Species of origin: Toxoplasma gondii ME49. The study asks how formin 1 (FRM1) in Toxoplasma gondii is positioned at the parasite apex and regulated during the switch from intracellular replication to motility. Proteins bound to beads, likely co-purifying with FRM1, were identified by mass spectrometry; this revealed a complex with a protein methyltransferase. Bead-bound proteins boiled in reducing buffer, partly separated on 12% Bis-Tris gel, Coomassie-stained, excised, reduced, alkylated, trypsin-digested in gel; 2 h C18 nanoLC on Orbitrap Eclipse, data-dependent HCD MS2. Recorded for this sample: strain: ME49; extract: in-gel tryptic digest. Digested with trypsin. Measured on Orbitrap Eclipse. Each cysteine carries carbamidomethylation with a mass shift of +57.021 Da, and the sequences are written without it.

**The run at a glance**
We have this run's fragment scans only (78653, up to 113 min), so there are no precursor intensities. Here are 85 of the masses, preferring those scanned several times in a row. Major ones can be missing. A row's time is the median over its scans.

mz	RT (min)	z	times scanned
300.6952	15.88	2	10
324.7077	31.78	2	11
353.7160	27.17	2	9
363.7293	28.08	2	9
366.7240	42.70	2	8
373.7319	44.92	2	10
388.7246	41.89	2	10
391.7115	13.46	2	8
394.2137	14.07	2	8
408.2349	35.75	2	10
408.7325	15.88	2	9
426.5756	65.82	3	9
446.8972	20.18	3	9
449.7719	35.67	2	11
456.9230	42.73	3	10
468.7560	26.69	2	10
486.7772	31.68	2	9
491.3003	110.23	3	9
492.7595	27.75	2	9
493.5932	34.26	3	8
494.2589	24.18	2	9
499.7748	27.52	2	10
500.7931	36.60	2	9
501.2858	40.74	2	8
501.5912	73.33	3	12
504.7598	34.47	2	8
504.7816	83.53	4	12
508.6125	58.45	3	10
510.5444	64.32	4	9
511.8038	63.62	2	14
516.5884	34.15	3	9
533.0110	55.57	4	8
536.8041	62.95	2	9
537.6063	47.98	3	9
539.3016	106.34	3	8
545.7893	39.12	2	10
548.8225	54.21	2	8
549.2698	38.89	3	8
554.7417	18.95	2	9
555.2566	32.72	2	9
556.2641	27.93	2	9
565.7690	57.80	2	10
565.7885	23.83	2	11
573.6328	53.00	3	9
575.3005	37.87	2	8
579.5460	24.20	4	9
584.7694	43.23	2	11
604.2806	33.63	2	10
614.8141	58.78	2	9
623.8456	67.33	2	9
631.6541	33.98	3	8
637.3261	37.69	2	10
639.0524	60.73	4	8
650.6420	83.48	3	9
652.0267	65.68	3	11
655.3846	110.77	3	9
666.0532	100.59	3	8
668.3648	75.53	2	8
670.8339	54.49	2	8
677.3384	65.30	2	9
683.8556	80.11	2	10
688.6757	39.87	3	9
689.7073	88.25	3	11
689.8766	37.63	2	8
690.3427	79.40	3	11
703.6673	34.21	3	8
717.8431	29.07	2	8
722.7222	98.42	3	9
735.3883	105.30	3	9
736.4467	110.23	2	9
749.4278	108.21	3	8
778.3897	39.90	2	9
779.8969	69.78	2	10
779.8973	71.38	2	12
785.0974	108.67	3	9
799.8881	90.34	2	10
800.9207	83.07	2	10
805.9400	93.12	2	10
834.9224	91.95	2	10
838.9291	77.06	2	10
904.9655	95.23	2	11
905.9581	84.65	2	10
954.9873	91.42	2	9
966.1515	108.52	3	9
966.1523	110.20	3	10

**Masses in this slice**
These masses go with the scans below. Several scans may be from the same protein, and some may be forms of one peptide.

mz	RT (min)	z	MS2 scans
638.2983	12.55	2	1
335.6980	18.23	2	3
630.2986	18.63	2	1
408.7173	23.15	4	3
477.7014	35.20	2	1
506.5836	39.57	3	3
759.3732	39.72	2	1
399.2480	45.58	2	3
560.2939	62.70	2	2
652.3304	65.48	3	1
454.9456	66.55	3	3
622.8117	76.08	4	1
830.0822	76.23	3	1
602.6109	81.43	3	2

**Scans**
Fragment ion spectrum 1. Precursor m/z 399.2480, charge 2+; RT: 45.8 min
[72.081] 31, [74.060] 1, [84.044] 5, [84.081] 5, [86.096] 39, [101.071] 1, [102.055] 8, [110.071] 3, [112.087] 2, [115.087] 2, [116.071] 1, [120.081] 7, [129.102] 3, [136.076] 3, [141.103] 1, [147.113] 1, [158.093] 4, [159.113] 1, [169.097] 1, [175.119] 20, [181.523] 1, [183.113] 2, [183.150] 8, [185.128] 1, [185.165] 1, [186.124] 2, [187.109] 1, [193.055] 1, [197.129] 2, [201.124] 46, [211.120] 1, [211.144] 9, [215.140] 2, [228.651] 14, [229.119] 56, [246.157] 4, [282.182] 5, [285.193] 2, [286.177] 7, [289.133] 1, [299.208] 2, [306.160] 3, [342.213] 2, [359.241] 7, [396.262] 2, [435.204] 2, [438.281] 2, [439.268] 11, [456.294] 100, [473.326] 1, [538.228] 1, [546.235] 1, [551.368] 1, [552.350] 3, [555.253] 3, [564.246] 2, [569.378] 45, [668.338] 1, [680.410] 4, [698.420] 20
Shortlist:
- VEIPLAR (99%)
From: RNA recognition motif-containing protein (TGME49_217540, A0A125YG07)
Peaks accounted for: 72.081 (V immonium) | 84.044 (E-H2O immonium) | 86.096 (L/I immonium) | 102.055 (E immonium) | 112.087 (R-NH3 immonium) | 158.093 (y1-NH3) | 175.119 (y1) | 183.150 (int IP-CO) | 185.128 (int LA) | 201.124 (a2) | 211.144 (int IP) | 228.651 (y4^2) | 229.119 (b2) | 246.157 (y2) | 282.182 (int PLA) | 285.193 (y5^2) | 342.213 (y3-NH3) | 359.241 (y3) | 438.281 (y4-H2O) | 439.268 (y4-NH3) | 456.294 (y4) | 569.378 (y5) | 680.410 (y6-H2O) | 698.420 (y6)
Another precursor seems to contribute: KSSDHIFTIEEMR, charge 4, m/z 398.95; its peaks: 306.160 (y2) | 435.204 (y3) | 555.253 (b5) | 564.246 (y4) | 668.338 (b6)

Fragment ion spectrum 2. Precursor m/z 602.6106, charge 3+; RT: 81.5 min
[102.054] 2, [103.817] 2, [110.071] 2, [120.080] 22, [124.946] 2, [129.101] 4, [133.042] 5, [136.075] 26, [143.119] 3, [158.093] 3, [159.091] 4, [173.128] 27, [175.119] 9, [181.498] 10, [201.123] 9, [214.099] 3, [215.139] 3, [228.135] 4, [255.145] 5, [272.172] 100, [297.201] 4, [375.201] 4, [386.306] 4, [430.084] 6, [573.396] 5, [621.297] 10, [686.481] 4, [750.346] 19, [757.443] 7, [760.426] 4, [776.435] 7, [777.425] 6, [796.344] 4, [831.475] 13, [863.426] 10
Shortlist:
- TVSGAGYCFLEYADPR (90%)
From: RNA recognition motif-containing protein (TGME49_217540, A0A125YG07)
Peaks accounted for: 102.054 (E immonium) | 120.080 (F immonium) | 133.042 (C(cam) immonium) | 136.075 (Y immonium) | 158.093 (y1-NH3) | 173.128 (a2) | 175.119 (y1) | 201.123 (b2) | 255.145 (y2-NH3) | 272.172 (y2) | 621.297 (y5) | 750.346 (y6) | 863.426 (y7)

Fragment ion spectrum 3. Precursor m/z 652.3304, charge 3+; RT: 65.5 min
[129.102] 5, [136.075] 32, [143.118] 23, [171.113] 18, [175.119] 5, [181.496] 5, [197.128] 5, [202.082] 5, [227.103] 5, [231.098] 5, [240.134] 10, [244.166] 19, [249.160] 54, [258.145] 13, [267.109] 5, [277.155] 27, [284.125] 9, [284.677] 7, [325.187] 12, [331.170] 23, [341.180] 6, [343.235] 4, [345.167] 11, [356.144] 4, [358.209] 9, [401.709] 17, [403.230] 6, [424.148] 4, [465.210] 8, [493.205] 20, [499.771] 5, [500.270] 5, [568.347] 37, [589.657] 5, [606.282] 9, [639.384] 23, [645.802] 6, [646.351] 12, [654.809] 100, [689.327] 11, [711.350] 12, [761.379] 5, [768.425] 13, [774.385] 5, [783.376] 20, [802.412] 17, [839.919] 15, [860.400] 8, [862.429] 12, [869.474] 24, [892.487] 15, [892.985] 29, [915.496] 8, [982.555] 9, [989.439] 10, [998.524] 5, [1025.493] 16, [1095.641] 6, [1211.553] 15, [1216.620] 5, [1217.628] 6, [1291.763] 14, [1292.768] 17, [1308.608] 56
Shortlist:
- IYIGSLPGEYTDKDVER (99%)
From: RNA recognition motif-containing protein (TGME49_217540, A0A125YG07)
Peaks accounted for: 136.075 (Y immonium) | 175.119 (y1) | 240.134 (int IGS-H2O) | 249.160 (a2) | 258.145 (int IGS) | 277.155 (b2) | 284.125 (int PGE) | 403.230 (y3) | 606.282 (y10^2) | 645.802 (y11-H2O^2) | 646.351 (y5) | 654.809 (y11^2) | 711.350 (y12^2) | 761.379 (y6) | 783.376 (y14^2) | 839.919 (y15^2) | 862.429 (y7) | 1025.493 (y8) | 1211.553 (y10) | 1308.608 (y11)
Another precursor seems to contribute: VAPEEHPVLLTEAPLNPK, charge 3, m/z 652.02; its peaks: 171.113 (b2) | 244.166 (y2) | 358.209 (y3) | 568.347 (y5) | 639.384 (y6) | 768.425 (y7) | 869.474 (y8) | 982.555 (y9) | 1095.641 (y10) | 1291.763 (y12)

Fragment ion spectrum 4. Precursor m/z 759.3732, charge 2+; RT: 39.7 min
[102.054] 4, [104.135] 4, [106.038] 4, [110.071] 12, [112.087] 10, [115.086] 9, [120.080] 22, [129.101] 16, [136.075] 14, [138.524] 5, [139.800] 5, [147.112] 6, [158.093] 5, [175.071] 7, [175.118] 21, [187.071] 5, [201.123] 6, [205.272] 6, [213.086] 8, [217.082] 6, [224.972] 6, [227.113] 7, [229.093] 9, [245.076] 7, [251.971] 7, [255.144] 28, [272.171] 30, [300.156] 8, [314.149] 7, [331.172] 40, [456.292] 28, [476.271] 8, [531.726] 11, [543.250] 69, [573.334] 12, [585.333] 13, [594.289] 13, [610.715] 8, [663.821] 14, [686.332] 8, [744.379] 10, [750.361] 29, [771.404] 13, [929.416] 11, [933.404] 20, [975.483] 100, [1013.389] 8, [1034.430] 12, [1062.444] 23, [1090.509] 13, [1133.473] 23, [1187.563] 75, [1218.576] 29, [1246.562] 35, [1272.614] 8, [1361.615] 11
Shortlist:
- SSRPDGFGEEALPR (99%)
From: RNA recognition motif-containing protein (TGME49_217540, A0A125YG07)
Peaks accounted for: 102.054 (E immonium) | 112.087 (R-NH3 immonium) | 120.080 (F immonium) | 158.093 (y1-NH3) | 175.071 (b2) | 175.118 (y1) | 187.071 (int GE) | 213.086 (int PD) | 255.144 (y2-NH3) | 272.171 (y2) | 314.149 (b3-NH3) | 331.172 (b3) | 456.292 (y4) | 531.726 (b10^2) | 543.250 (b5) | 585.333 (y5) | 594.289 (y11^2) | 663.821 (y12-NH3^2) | 750.361 (precursor-H2O^2) | 771.404 (y7) | 933.404 (b9) | 975.483 (y9) | 1062.444 (b10) | 1090.509 (y10) | 1133.473 (b11) | 1187.563 (y11) | 1218.576 (a12) | 1246.562 (b12)

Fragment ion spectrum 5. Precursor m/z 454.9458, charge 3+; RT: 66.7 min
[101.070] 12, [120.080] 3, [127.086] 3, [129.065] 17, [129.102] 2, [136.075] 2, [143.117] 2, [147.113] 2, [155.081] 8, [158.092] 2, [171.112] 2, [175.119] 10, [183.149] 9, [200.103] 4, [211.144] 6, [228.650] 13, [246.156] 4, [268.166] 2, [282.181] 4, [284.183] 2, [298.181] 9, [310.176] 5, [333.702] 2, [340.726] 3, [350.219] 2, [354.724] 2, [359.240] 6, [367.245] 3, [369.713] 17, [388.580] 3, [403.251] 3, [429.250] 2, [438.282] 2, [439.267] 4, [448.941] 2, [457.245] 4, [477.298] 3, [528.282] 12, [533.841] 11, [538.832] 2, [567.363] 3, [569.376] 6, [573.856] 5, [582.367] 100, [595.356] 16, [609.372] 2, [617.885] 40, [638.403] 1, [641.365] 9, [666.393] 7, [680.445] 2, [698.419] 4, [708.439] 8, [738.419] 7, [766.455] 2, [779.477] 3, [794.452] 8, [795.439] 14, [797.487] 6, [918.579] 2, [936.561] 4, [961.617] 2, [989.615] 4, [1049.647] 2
Against scan 1, the neutral mass is about 565.33 Da heavier. The peaks in common include scan 1's y1, y2, y3, y4^2, y5 and y6. Shifted by that mass: that scan's b2 to 794.452 (b8 here).
Shortlist:
- GAAPLRVEIPLAR (99%)
From: RNA recognition motif-containing protein (TGME49_217540, A0A125YG07)
Peaks accounted for: 101.070 (a2) | 129.065 (b2) | 158.092 (y1-NH3) | 175.119 (y1) | 183.149 (int PL-CO) | 200.103 (b3) | 211.144 (int PL) | 228.650 (y4^2) | 246.156 (y2) | 282.181 (int APL) | 359.240 (y3) | 367.245 (int PLR) | 388.580 (y10^3) | 438.282 (y4-H2O) | 439.267 (y4-NH3) | 448.941 (precursor-H2O^3) | 477.298 (y8^2) | 533.841 (y9^2) | 569.376 (y5) | 573.856 (y10-NH3^2) | 582.367 (y10^2) | 595.356 (int PLRVE) | 609.372 (y11-NH3^2) | 617.885 (y11^2) | 698.419 (y6) | 708.439 (int PLRVEI) | 766.455 (a8) | 779.477 (y7-H2O) | 794.452 (b8) | 797.487 (y7) | 936.561 (y8-NH3) | 1049.647 (y9-NH3)

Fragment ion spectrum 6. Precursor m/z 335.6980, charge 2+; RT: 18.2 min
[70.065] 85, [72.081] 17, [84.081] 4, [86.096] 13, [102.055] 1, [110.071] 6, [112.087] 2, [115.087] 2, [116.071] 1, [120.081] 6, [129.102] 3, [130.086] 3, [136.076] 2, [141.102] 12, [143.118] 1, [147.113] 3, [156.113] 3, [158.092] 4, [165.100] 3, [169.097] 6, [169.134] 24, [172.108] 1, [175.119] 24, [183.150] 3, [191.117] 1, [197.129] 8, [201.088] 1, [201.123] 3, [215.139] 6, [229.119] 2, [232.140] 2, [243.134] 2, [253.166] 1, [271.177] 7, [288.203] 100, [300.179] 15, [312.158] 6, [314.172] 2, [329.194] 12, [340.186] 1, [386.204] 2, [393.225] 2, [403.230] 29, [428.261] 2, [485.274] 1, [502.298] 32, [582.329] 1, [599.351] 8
Shortlist:
- APVGAGAK (98%)
From: WD domain, G-beta repeat-containing protein (TGME49_263360, S8GD57)
Peaks accounted for: 70.065 (P immonium) | 72.081 (V immonium) | 84.081 (K-NH3 immonium) | 129.102 (y1-H2O) | 130.086 (y1-NH3) | 141.102 (a2) | 147.113 (y1) | 169.097 (b2) | 169.134 (int PV-CO) | 197.129 (int PV) | 201.123 (y2-NH3) | 300.179 (y7^2) | 386.204 (y5-NH3) | 403.230 (y5) | 485.274 (y6-NH3) | 502.298 (y6) | 582.329 (y7-NH3) | 599.351 (y7)

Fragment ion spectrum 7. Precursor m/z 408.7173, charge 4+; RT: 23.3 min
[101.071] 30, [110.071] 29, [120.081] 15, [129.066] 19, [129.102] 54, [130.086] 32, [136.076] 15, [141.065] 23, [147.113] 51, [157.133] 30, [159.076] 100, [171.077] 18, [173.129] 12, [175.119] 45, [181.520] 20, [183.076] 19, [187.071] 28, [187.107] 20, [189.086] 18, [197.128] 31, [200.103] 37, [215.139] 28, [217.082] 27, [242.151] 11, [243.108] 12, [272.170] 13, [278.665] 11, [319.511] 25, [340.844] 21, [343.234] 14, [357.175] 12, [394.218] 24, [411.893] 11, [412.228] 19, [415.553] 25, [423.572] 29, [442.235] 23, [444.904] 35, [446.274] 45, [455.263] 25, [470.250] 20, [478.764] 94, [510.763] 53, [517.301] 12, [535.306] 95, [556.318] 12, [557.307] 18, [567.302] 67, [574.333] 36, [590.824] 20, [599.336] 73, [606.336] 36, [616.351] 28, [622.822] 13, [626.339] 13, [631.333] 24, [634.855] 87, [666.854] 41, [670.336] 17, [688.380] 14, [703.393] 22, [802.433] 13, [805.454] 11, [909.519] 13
Shortlist:
- DAIAQLHGRPPPGM[Oxidation]R (99%)
From: RNA recognition motif-containing protein (TGME49_217540, A0A125YG07)
Peaks accounted for: 101.071 (Q immonium) | 110.071 (H immonium) | 159.076 (a2) | 175.119 (y1) | 187.071 (b2) | 340.844 (y9^3) | 412.228 (y4-CH4SO) | 442.235 (y8^2) | 444.904 (y12^3) | 478.764 (y9-CH4SO^2) | 510.763 (y9^2) | 535.306 (y10-CH4SO^2) | 567.302 (y10^2) | 599.336 (y11-CH4SO^2) | 606.336 (y6-CH4SO) | 622.822 (y11-NH3^2) | 631.333 (y11^2) | 634.855 (y12-CH4SO^2) | 666.854 (y12^2) | 670.336 (y6)

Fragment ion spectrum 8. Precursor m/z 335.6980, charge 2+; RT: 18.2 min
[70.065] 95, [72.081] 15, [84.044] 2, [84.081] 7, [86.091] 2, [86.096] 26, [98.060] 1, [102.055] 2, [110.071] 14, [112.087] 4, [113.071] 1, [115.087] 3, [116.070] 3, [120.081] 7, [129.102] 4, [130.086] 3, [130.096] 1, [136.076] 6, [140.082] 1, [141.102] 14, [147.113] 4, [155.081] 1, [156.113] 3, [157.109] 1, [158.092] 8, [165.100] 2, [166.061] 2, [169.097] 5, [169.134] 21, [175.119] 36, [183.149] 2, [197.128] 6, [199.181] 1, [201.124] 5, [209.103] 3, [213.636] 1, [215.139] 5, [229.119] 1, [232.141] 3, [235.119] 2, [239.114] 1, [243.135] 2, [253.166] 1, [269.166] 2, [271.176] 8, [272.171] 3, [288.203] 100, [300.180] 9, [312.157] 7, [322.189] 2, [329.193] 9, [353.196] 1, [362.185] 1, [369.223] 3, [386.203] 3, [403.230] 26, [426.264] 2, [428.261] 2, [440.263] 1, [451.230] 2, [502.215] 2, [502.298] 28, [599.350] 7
Same precursor as scan 6 and at about the same time. Recurring here: scan 6's b2, y1, y5, y6, y7 and y7^2.
Shortlist:
- APVGAGAK (95%)
From: WD domain, G-beta repeat-containing protein (TGME49_263360, S8GD57)
Peaks accounted for: 70.065 (P immonium) | 72.081 (V immonium) | 84.081 (K-NH3 immonium) | 129.102 (y1-H2O) | 130.086 (y1-NH3) | 141.102 (a2) | 147.113 (y1) | 169.097 (b2) | 201.124 (y2-NH3) | 300.180 (y7^2) | 386.203 (y5-NH3) | 403.230 (y5) | 502.298 (y6) | 599.350 (y7)
Another precursor seems to contribute: LAHEIAPPR, charge 3, m/z 335.19; its peaks: 175.119 (y1) | 272.171 (y2) | 322.189 (b3) | 369.223 (y3) | 440.263 (y4) | 451.230 (b4)

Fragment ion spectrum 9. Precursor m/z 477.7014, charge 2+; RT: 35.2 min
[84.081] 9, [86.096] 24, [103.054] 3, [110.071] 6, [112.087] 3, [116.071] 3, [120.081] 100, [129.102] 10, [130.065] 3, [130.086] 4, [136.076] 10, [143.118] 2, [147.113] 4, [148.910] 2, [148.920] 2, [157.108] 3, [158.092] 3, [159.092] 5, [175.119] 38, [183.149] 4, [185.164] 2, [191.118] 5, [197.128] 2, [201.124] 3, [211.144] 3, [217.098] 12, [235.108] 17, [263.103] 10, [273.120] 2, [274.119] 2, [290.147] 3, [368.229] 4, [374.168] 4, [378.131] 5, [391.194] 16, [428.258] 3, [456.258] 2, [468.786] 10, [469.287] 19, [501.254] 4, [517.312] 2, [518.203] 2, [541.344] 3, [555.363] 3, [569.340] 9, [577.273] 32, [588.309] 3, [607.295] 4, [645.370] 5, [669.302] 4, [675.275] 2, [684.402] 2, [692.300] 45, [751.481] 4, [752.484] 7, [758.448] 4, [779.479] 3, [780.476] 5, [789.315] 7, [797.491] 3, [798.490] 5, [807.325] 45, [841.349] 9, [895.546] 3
Shortlist:
- FDDWTDR (99%)
From: RNA recognition motif-containing protein (TGME49_217540, A0A125YG07)
Peaks accounted for: 112.087 (R-NH3 immonium) | 120.081 (F immonium) | 157.108 (y1-H2O) | 158.092 (y1-NH3) | 159.092 (W immonium) | 175.119 (y1) | 235.108 (a2) | 263.103 (b2) | 273.120 (y2-NH3) | 290.147 (y2) | 374.168 (y3-NH3) | 378.131 (b3) | 391.194 (y3) | 577.273 (y4) | 675.275 (y5-NH3) | 692.300 (y5) | 789.315 (y6-H2O) | 807.325 (y6)
Another precursor seems to contribute: RLEGLPLR, charge 2, m/z 477.30; its peaks: 456.258 (b4) | 555.363 (y5) | 569.340 (b5) | 684.402 (y6) | 779.479 (b7) | 797.491 (y7)

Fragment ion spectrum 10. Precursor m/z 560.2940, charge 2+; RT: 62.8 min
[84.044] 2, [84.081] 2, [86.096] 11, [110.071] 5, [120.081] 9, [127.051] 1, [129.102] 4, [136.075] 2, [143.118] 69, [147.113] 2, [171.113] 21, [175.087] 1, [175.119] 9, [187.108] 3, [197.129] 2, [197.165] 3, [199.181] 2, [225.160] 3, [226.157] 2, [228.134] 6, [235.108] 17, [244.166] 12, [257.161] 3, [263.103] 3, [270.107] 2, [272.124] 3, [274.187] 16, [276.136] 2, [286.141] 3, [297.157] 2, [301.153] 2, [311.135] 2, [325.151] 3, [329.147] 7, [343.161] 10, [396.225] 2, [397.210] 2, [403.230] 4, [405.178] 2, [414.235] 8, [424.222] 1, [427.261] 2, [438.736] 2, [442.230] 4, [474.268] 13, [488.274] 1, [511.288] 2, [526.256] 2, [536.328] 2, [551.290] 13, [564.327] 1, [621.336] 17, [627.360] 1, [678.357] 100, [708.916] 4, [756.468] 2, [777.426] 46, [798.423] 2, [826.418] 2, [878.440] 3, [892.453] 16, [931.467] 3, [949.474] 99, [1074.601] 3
Shortlist:
- GIGDVGFAEVR (99%)
From: RNA recognition motif-containing protein (TGME49_217540, A0A125YG07)
Peaks accounted for: 84.044 (E-H2O immonium) | 86.096 (L/I immonium) | 120.081 (F immonium) | 143.118 (a2) | 171.113 (b2) | 175.119 (y1) | 228.134 (b3) | 257.161 (y2-NH3) | 272.124 (int GDV) | 274.187 (y2) | 276.136 (int GFA) | 286.141 (int IGD) | 325.151 (b4-H2O) | 329.147 (int GDVG) | 343.161 (b4) | 403.230 (y3) | 405.178 (int GFAE) | 414.235 (a5) | 424.222 (b5-H2O) | 442.230 (b5) | 474.268 (y4) | 551.290 (precursor-H2O^2) | 621.336 (y5) | 678.357 (y6) | 777.426 (y7) | 892.453 (y8) | 931.467 (y9-H2O) | 949.474 (y9)

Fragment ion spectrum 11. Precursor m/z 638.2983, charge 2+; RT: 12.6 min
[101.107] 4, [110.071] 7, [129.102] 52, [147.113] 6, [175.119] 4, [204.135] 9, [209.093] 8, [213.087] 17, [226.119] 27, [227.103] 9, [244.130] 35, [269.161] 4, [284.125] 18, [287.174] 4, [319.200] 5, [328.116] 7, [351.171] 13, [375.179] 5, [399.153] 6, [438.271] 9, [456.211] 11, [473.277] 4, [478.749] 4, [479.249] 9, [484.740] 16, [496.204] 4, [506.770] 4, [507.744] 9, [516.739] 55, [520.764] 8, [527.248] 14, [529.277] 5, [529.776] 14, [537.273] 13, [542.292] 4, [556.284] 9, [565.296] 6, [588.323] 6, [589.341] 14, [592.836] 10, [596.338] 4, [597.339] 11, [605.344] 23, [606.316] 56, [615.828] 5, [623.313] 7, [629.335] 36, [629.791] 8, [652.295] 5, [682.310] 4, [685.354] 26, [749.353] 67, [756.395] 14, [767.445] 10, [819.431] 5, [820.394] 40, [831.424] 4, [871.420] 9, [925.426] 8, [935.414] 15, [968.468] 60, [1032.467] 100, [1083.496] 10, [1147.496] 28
Shortlist:
- KDPDAPDSVM[Oxidation]GK (99%)
From: RNA recognition motif-containing protein (TGME49_217540, A0A125YG07)
Peaks accounted for: 101.107 (a1) | 129.102 (y1-H2O) | 147.113 (y1) | 204.135 (y2) | 213.087 (int DP) | 226.119 (b2-H2O) | 227.103 (b2-NH3) | 244.130 (b2) | 284.125 (int PDA) | 287.174 (y3-CH4SO) | 328.116 (int DPD) | 351.171 (y3) | 375.179 (y7^2) | 399.153 (int DPDA) | 456.211 (b4) | 473.277 (y5-CH4SO) | 484.740 (y10-CH4SO^2) | 496.204 (int PDAPD) | 516.739 (y10^2) | 527.248 (b5) | 537.273 (y5) | 629.791 (precursor-NH3^2) | 652.295 (y6) | 685.354 (y7-CH4SO) | 749.353 (y7) | 756.395 (y8-CH4SO) | 820.394 (y8) | 871.420 (y9-CH4SO) | 925.426 (b9) | 935.414 (y9) | 968.468 (y10-CH4SO) | 1032.467 (y10) | 1083.496 (y11-CH4SO) | 1147.496 (y11)

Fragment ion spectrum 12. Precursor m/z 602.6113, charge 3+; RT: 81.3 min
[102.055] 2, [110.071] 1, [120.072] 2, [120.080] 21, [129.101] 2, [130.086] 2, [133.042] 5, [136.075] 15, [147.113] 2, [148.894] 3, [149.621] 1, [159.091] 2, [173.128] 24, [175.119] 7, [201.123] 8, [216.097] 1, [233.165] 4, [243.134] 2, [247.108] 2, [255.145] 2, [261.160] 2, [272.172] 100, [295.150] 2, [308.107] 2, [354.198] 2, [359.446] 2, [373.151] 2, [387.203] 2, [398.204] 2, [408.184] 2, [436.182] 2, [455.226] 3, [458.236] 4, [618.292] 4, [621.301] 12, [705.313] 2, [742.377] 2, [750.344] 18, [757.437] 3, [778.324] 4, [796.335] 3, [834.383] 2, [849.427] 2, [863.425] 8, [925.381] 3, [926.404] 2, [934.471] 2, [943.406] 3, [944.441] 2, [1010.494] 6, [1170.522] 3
Same precursor as scan 2 and at about the same time. The peaks in common include scan 2's b2, y1, y2, y5, y6 and y7.
Shortlist:
- TVSGAGYCFLEYADPR (99%)
From: RNA recognition motif-containing protein (TGME49_217540, A0A125YG07)
Peaks accounted for: 102.055 (E immonium) | 120.080 (F immonium) | 133.042 (C(cam) immonium) | 136.075 (Y immonium) | 173.128 (a2) | 175.119 (y1) | 201.123 (b2) | 216.097 (int SGA) | 233.165 (int FL-CO) | 243.134 (int LE) | 255.145 (y2-NH3) | 261.160 (int FL) | 272.172 (y2) | 308.107 (int CF) | 387.203 (y3) | 398.204 (b5-H2O) | 455.226 (b6-H2O) | 458.236 (y4) | 618.292 (b7-H2O) | 621.301 (y5) | 750.344 (y6) | 778.324 (b8-H2O) | 796.335 (b8) | 863.425 (y7) | 925.381 (b9-H2O) | 943.406 (b9) | 1010.494 (y8) | 1170.522 (y9)

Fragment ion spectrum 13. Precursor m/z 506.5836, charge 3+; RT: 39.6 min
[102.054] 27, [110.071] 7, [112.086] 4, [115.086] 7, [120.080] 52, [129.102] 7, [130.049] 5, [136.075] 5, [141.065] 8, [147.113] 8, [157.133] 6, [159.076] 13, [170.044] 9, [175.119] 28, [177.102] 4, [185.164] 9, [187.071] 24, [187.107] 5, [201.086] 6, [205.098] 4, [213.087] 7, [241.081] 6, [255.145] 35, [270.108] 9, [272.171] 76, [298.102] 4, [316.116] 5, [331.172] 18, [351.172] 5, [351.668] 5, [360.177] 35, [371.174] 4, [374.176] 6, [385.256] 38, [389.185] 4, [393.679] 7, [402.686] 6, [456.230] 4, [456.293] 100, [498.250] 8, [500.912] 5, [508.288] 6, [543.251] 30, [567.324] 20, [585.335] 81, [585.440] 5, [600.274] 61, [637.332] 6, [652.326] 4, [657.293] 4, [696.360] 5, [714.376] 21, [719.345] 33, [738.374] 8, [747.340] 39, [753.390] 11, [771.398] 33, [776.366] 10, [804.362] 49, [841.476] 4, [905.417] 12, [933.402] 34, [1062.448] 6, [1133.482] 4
Same neutral mass as scan 4, in a different charge state and at about the same time. Recurring here: scan 4's b9, b10, b11, y1, y2, y4, y5 and y7.
Shortlist:
- SSRPDGFGEEALPR (99%)
From: RNA recognition motif-containing protein (TGME49_217540, A0A125YG07)
Peaks accounted for: 102.054 (E immonium) | 112.086 (R-NH3 immonium) | 120.080 (F immonium) | 159.076 (int GE-CO) | 175.119 (y1) | 177.102 (int GF-CO) | 187.071 (int GE) | 201.086 (int EA) | 205.098 (int GF) | 213.087 (int PD) | 255.145 (y2-NH3) | 270.108 (int PDG) | 272.171 (y2) | 298.102 (int GEE-H2O) | 316.116 (int GEE) | 331.172 (b3) | 374.176 (b7^2) | 385.256 (y3) | 393.679 (b8-H2O^2) | 402.686 (b8^2) | 456.293 (y4) | 500.912 (precursor-NH3^3) | 543.251 (b5) | 567.324 (y5-H2O) | 585.335 (y5) | 600.274 (b6) | 696.360 (y6-H2O) | 714.376 (y6) | 719.345 (a7) | 747.340 (b7) | 753.390 (y7-H2O) | 771.398 (y7) | 776.366 (a8) | 804.362 (b8) | 933.402 (b9) | 1062.448 (b10) | 1133.482 (b11)

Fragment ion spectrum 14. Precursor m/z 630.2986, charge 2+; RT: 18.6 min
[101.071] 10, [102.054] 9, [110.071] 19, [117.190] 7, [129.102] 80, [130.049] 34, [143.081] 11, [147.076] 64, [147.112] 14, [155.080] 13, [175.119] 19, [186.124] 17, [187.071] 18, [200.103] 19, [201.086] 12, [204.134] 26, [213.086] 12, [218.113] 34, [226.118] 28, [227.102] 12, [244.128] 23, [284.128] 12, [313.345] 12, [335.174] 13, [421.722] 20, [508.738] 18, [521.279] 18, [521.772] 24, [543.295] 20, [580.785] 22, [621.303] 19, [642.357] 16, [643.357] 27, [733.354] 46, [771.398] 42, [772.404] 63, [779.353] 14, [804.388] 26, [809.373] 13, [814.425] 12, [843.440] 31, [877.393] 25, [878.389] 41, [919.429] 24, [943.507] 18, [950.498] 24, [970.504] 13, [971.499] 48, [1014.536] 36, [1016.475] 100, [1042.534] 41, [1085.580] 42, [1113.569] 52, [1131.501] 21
Compared with scan 11, this peptide measures about 16.00 Da lighter. The peaks in common include that scan's b2, y1 and y2. Moved by the same mass: that scan's y3 to 335.174, y5 to 521.279, y7 to 733.354, y8 to 804.388, y9 to 919.429.
Shortlist:
- KDPDAPDSVMGK (99%)
From: RNA recognition motif-containing protein (TGME49_217540, A0A125YG07)
Peaks accounted for: 129.102 (y1-H2O) | 147.112 (y1) | 186.124 (y2-H2O) | 204.134 (y2) | 226.118 (b2-H2O) | 227.102 (b2-NH3) | 244.128 (b2) | 335.174 (y3) | 508.738 (y10^2) | 521.279 (y5) | 621.303 (precursor-H2O^2) | 733.354 (y7) | 804.388 (y8) | 919.429 (y9) | 1016.475 (y10) | 1131.501 (y11)

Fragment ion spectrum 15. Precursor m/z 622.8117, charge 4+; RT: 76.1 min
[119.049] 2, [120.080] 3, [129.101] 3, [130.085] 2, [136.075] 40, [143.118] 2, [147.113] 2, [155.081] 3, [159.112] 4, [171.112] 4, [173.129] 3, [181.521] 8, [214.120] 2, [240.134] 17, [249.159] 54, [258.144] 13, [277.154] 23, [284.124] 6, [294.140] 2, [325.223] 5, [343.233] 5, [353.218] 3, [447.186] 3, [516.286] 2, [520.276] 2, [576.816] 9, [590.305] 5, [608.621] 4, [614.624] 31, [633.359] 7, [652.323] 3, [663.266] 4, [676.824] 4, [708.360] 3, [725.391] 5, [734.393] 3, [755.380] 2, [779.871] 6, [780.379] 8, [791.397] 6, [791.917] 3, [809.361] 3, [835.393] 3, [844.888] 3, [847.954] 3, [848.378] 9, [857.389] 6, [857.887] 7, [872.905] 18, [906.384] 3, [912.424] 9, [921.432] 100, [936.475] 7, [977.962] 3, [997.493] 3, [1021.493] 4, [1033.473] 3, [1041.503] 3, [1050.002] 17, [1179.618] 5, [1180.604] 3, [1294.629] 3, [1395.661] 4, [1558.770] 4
Compared with scan 3, the neutral mass is about 533.25 Da heavier. Recurring here: that scan's b2. Shifted by that mass, divided by the ion's charge: scan 3's y1 to 708.360 (y5 here), y3 to 936.475 (y7 here), y6 to 1294.629 (y10 here), y7 to 1395.661 (y11 here), y10^2 to 872.905 (y14^2 here).
Shortlist:
- IYIGSLPGEYTDKDVEREFEK (99%)
From: RNA recognition motif-containing protein (TGME49_217540, A0A125YG07)
Peaks accounted for: 120.080 (F immonium) | 129.101 (y1-H2O) | 130.085 (y1-NH3) | 136.075 (Y immonium) | 143.118 (int IG-CO) | 147.113 (y1) | 155.081 (int PG) | 171.112 (int IG) | 249.159 (a2) | 258.144 (y2-H2O) | 277.154 (b2) | 284.124 (int PGE) | 447.186 (int PGEY) | 516.286 (b5-H2O) | 590.305 (y9^2) | 614.624 (y15^3) | 652.323 (y16^3) | 663.266 (int PGEYTD) | 708.360 (y5) | 779.871 (y12^2) | 780.379 (y12^2 iso1) | 835.393 (y13-H2O^2) | 872.905 (y14^2) | 912.424 (y15-H2O^2) | 921.432 (y15^2) | 936.475 (y7) | 977.962 (y16^2) | 1021.493 (y17^2) | 1050.002 (y18^2) | 1294.629 (y10) | 1395.661 (y11)

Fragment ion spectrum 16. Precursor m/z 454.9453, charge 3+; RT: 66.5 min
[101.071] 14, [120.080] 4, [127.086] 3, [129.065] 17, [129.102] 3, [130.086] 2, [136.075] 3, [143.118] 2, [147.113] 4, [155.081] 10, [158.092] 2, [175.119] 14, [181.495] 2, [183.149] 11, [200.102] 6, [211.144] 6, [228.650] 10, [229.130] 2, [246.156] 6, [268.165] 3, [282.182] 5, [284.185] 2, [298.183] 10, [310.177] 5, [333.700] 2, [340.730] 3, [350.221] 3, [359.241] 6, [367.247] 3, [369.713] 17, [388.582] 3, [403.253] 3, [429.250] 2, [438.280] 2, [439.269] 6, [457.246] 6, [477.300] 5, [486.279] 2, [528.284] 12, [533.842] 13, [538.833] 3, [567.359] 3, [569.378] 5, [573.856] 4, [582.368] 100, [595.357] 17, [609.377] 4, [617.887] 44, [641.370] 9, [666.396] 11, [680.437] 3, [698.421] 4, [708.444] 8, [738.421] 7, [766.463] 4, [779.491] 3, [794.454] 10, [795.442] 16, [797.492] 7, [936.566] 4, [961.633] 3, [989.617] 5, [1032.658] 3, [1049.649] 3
The same precursor as scan 5 and at about the same time. Shared peaks include that scan's y5, y6, y7, y8^2, y9^2, y10^2, y10^3 and y11^2.
Shortlist:
- GAAPLRVEIPLAR (99%)
From: RNA recognition motif-containing protein (TGME49_217540, A0A125YG07)
Peaks accounted for: 101.071 (a2) | 129.065 (b2) | 158.092 (y1-NH3) | 175.119 (y1) | 183.149 (int PL-CO) | 200.102 (b3) | 211.144 (int PL) | 228.650 (y4^2) | 229.130 (y2-NH3) | 246.156 (y2) | 282.182 (int APL) | 359.241 (y3) | 367.247 (int PLR) | 388.582 (y10^3) | 438.280 (y4-H2O) | 439.269 (y4-NH3) | 477.300 (y8^2) | 533.842 (y9^2) | 569.378 (y5) | 573.856 (y10-NH3^2) | 582.368 (y10^2) | 595.357 (int PLRVE) | 609.377 (y11-NH3^2) | 617.887 (y11^2) | 698.421 (y6) | 708.444 (int PLRVEI) | 766.463 (a8) | 794.454 (b8) | 797.492 (y7) | 936.566 (y8-NH3) | 1049.649 (y9-NH3)

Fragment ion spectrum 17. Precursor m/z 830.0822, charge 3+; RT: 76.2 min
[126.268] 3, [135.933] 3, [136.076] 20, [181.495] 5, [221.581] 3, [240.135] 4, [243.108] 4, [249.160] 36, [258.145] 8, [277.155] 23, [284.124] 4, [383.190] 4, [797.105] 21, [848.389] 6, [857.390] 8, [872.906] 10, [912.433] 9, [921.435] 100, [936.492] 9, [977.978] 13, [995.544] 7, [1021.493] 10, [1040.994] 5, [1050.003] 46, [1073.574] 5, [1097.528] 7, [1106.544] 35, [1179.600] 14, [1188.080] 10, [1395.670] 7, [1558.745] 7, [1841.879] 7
The same neutral mass as scan 15, in a different charge state and at about the same time. The peaks in common include that scan's b2, y7, y11, y14^2, y15^2, y16^2, y17^2 and y18^2.
Shortlist:
- IYIGSLPGEYTDKDVEREFEK (99%)
From: RNA recognition motif-containing protein (TGME49_217540, A0A125YG07)
Peaks accounted for: 136.076 (Y immonium) | 249.160 (a2) | 258.145 (y2-H2O) | 277.155 (b2) | 284.124 (int PGE) | 872.906 (y14^2) | 912.433 (y15-H2O^2) | 921.435 (y15^2) | 936.492 (y7) | 977.978 (y16^2) | 1021.493 (y17^2) | 1040.994 (y18-H2O^2) | 1050.003 (y18^2) | 1097.528 (y19-H2O^2) | 1106.544 (y19^2) | 1179.600 (y9) | 1188.080 (y20^2) | 1395.670 (y11) | 1558.745 (y12) | 1841.879 (y15)

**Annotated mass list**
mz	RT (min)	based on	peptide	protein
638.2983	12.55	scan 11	KDPDAPDSVM[Oxidation]GK	RNA recognition motif-containing protein (A0A125YG07)
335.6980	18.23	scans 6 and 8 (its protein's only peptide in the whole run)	APVGAGAK	WD domain, G-beta repeat-containing protein (S8GD57) (rests on one peptide)
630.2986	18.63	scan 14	KDPDAPDSVMGK	RNA recognition motif-containing protein (A0A125YG07)
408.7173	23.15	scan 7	DAIAQLHGRPPPGM[Oxidation]R	RNA recognition motif-containing protein (A0A125YG07)
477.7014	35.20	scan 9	FDDWTDR	RNA recognition motif-containing protein (A0A125YG07)
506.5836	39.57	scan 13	SSRPDGFGEEALPR	RNA recognition motif-containing protein (A0A125YG07)
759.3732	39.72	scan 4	SSRPDGFGEEALPR	RNA recognition motif-containing protein (A0A125YG07)
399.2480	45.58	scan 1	VEIPLAR	RNA recognition motif-containing protein (A0A125YG07)
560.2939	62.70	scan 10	GIGDVGFAEVR	RNA recognition motif-containing protein (A0A125YG07)
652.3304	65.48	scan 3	IYIGSLPGEYTDKDVER	RNA recognition motif-containing protein (A0A125YG07)
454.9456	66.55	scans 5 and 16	GAAPLRVEIPLAR	RNA recognition motif-containing protein (A0A125YG07)
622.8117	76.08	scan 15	IYIGSLPGEYTDKDVEREFEK	RNA recognition motif-containing protein (A0A125YG07)
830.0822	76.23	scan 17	IYIGSLPGEYTDKDVEREFEK	RNA recognition motif-containing protein (A0A125YG07)
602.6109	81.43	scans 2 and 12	TVSGAGYCFLEYADPR	RNA recognition motif-containing protein (A0A125YG07)

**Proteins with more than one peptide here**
- Scans 1, 2, 3, 4, 5, 7, 9, 10, 11, 12, 13, 14, 15, 16 and 17: 10 peptides of RNA recognition motif-containing protein (TGME49_217540, A0A125YG07). These scans cover residues 17-37, 49-64, 68-109, 140-162 and 342-348 of its 351 residues.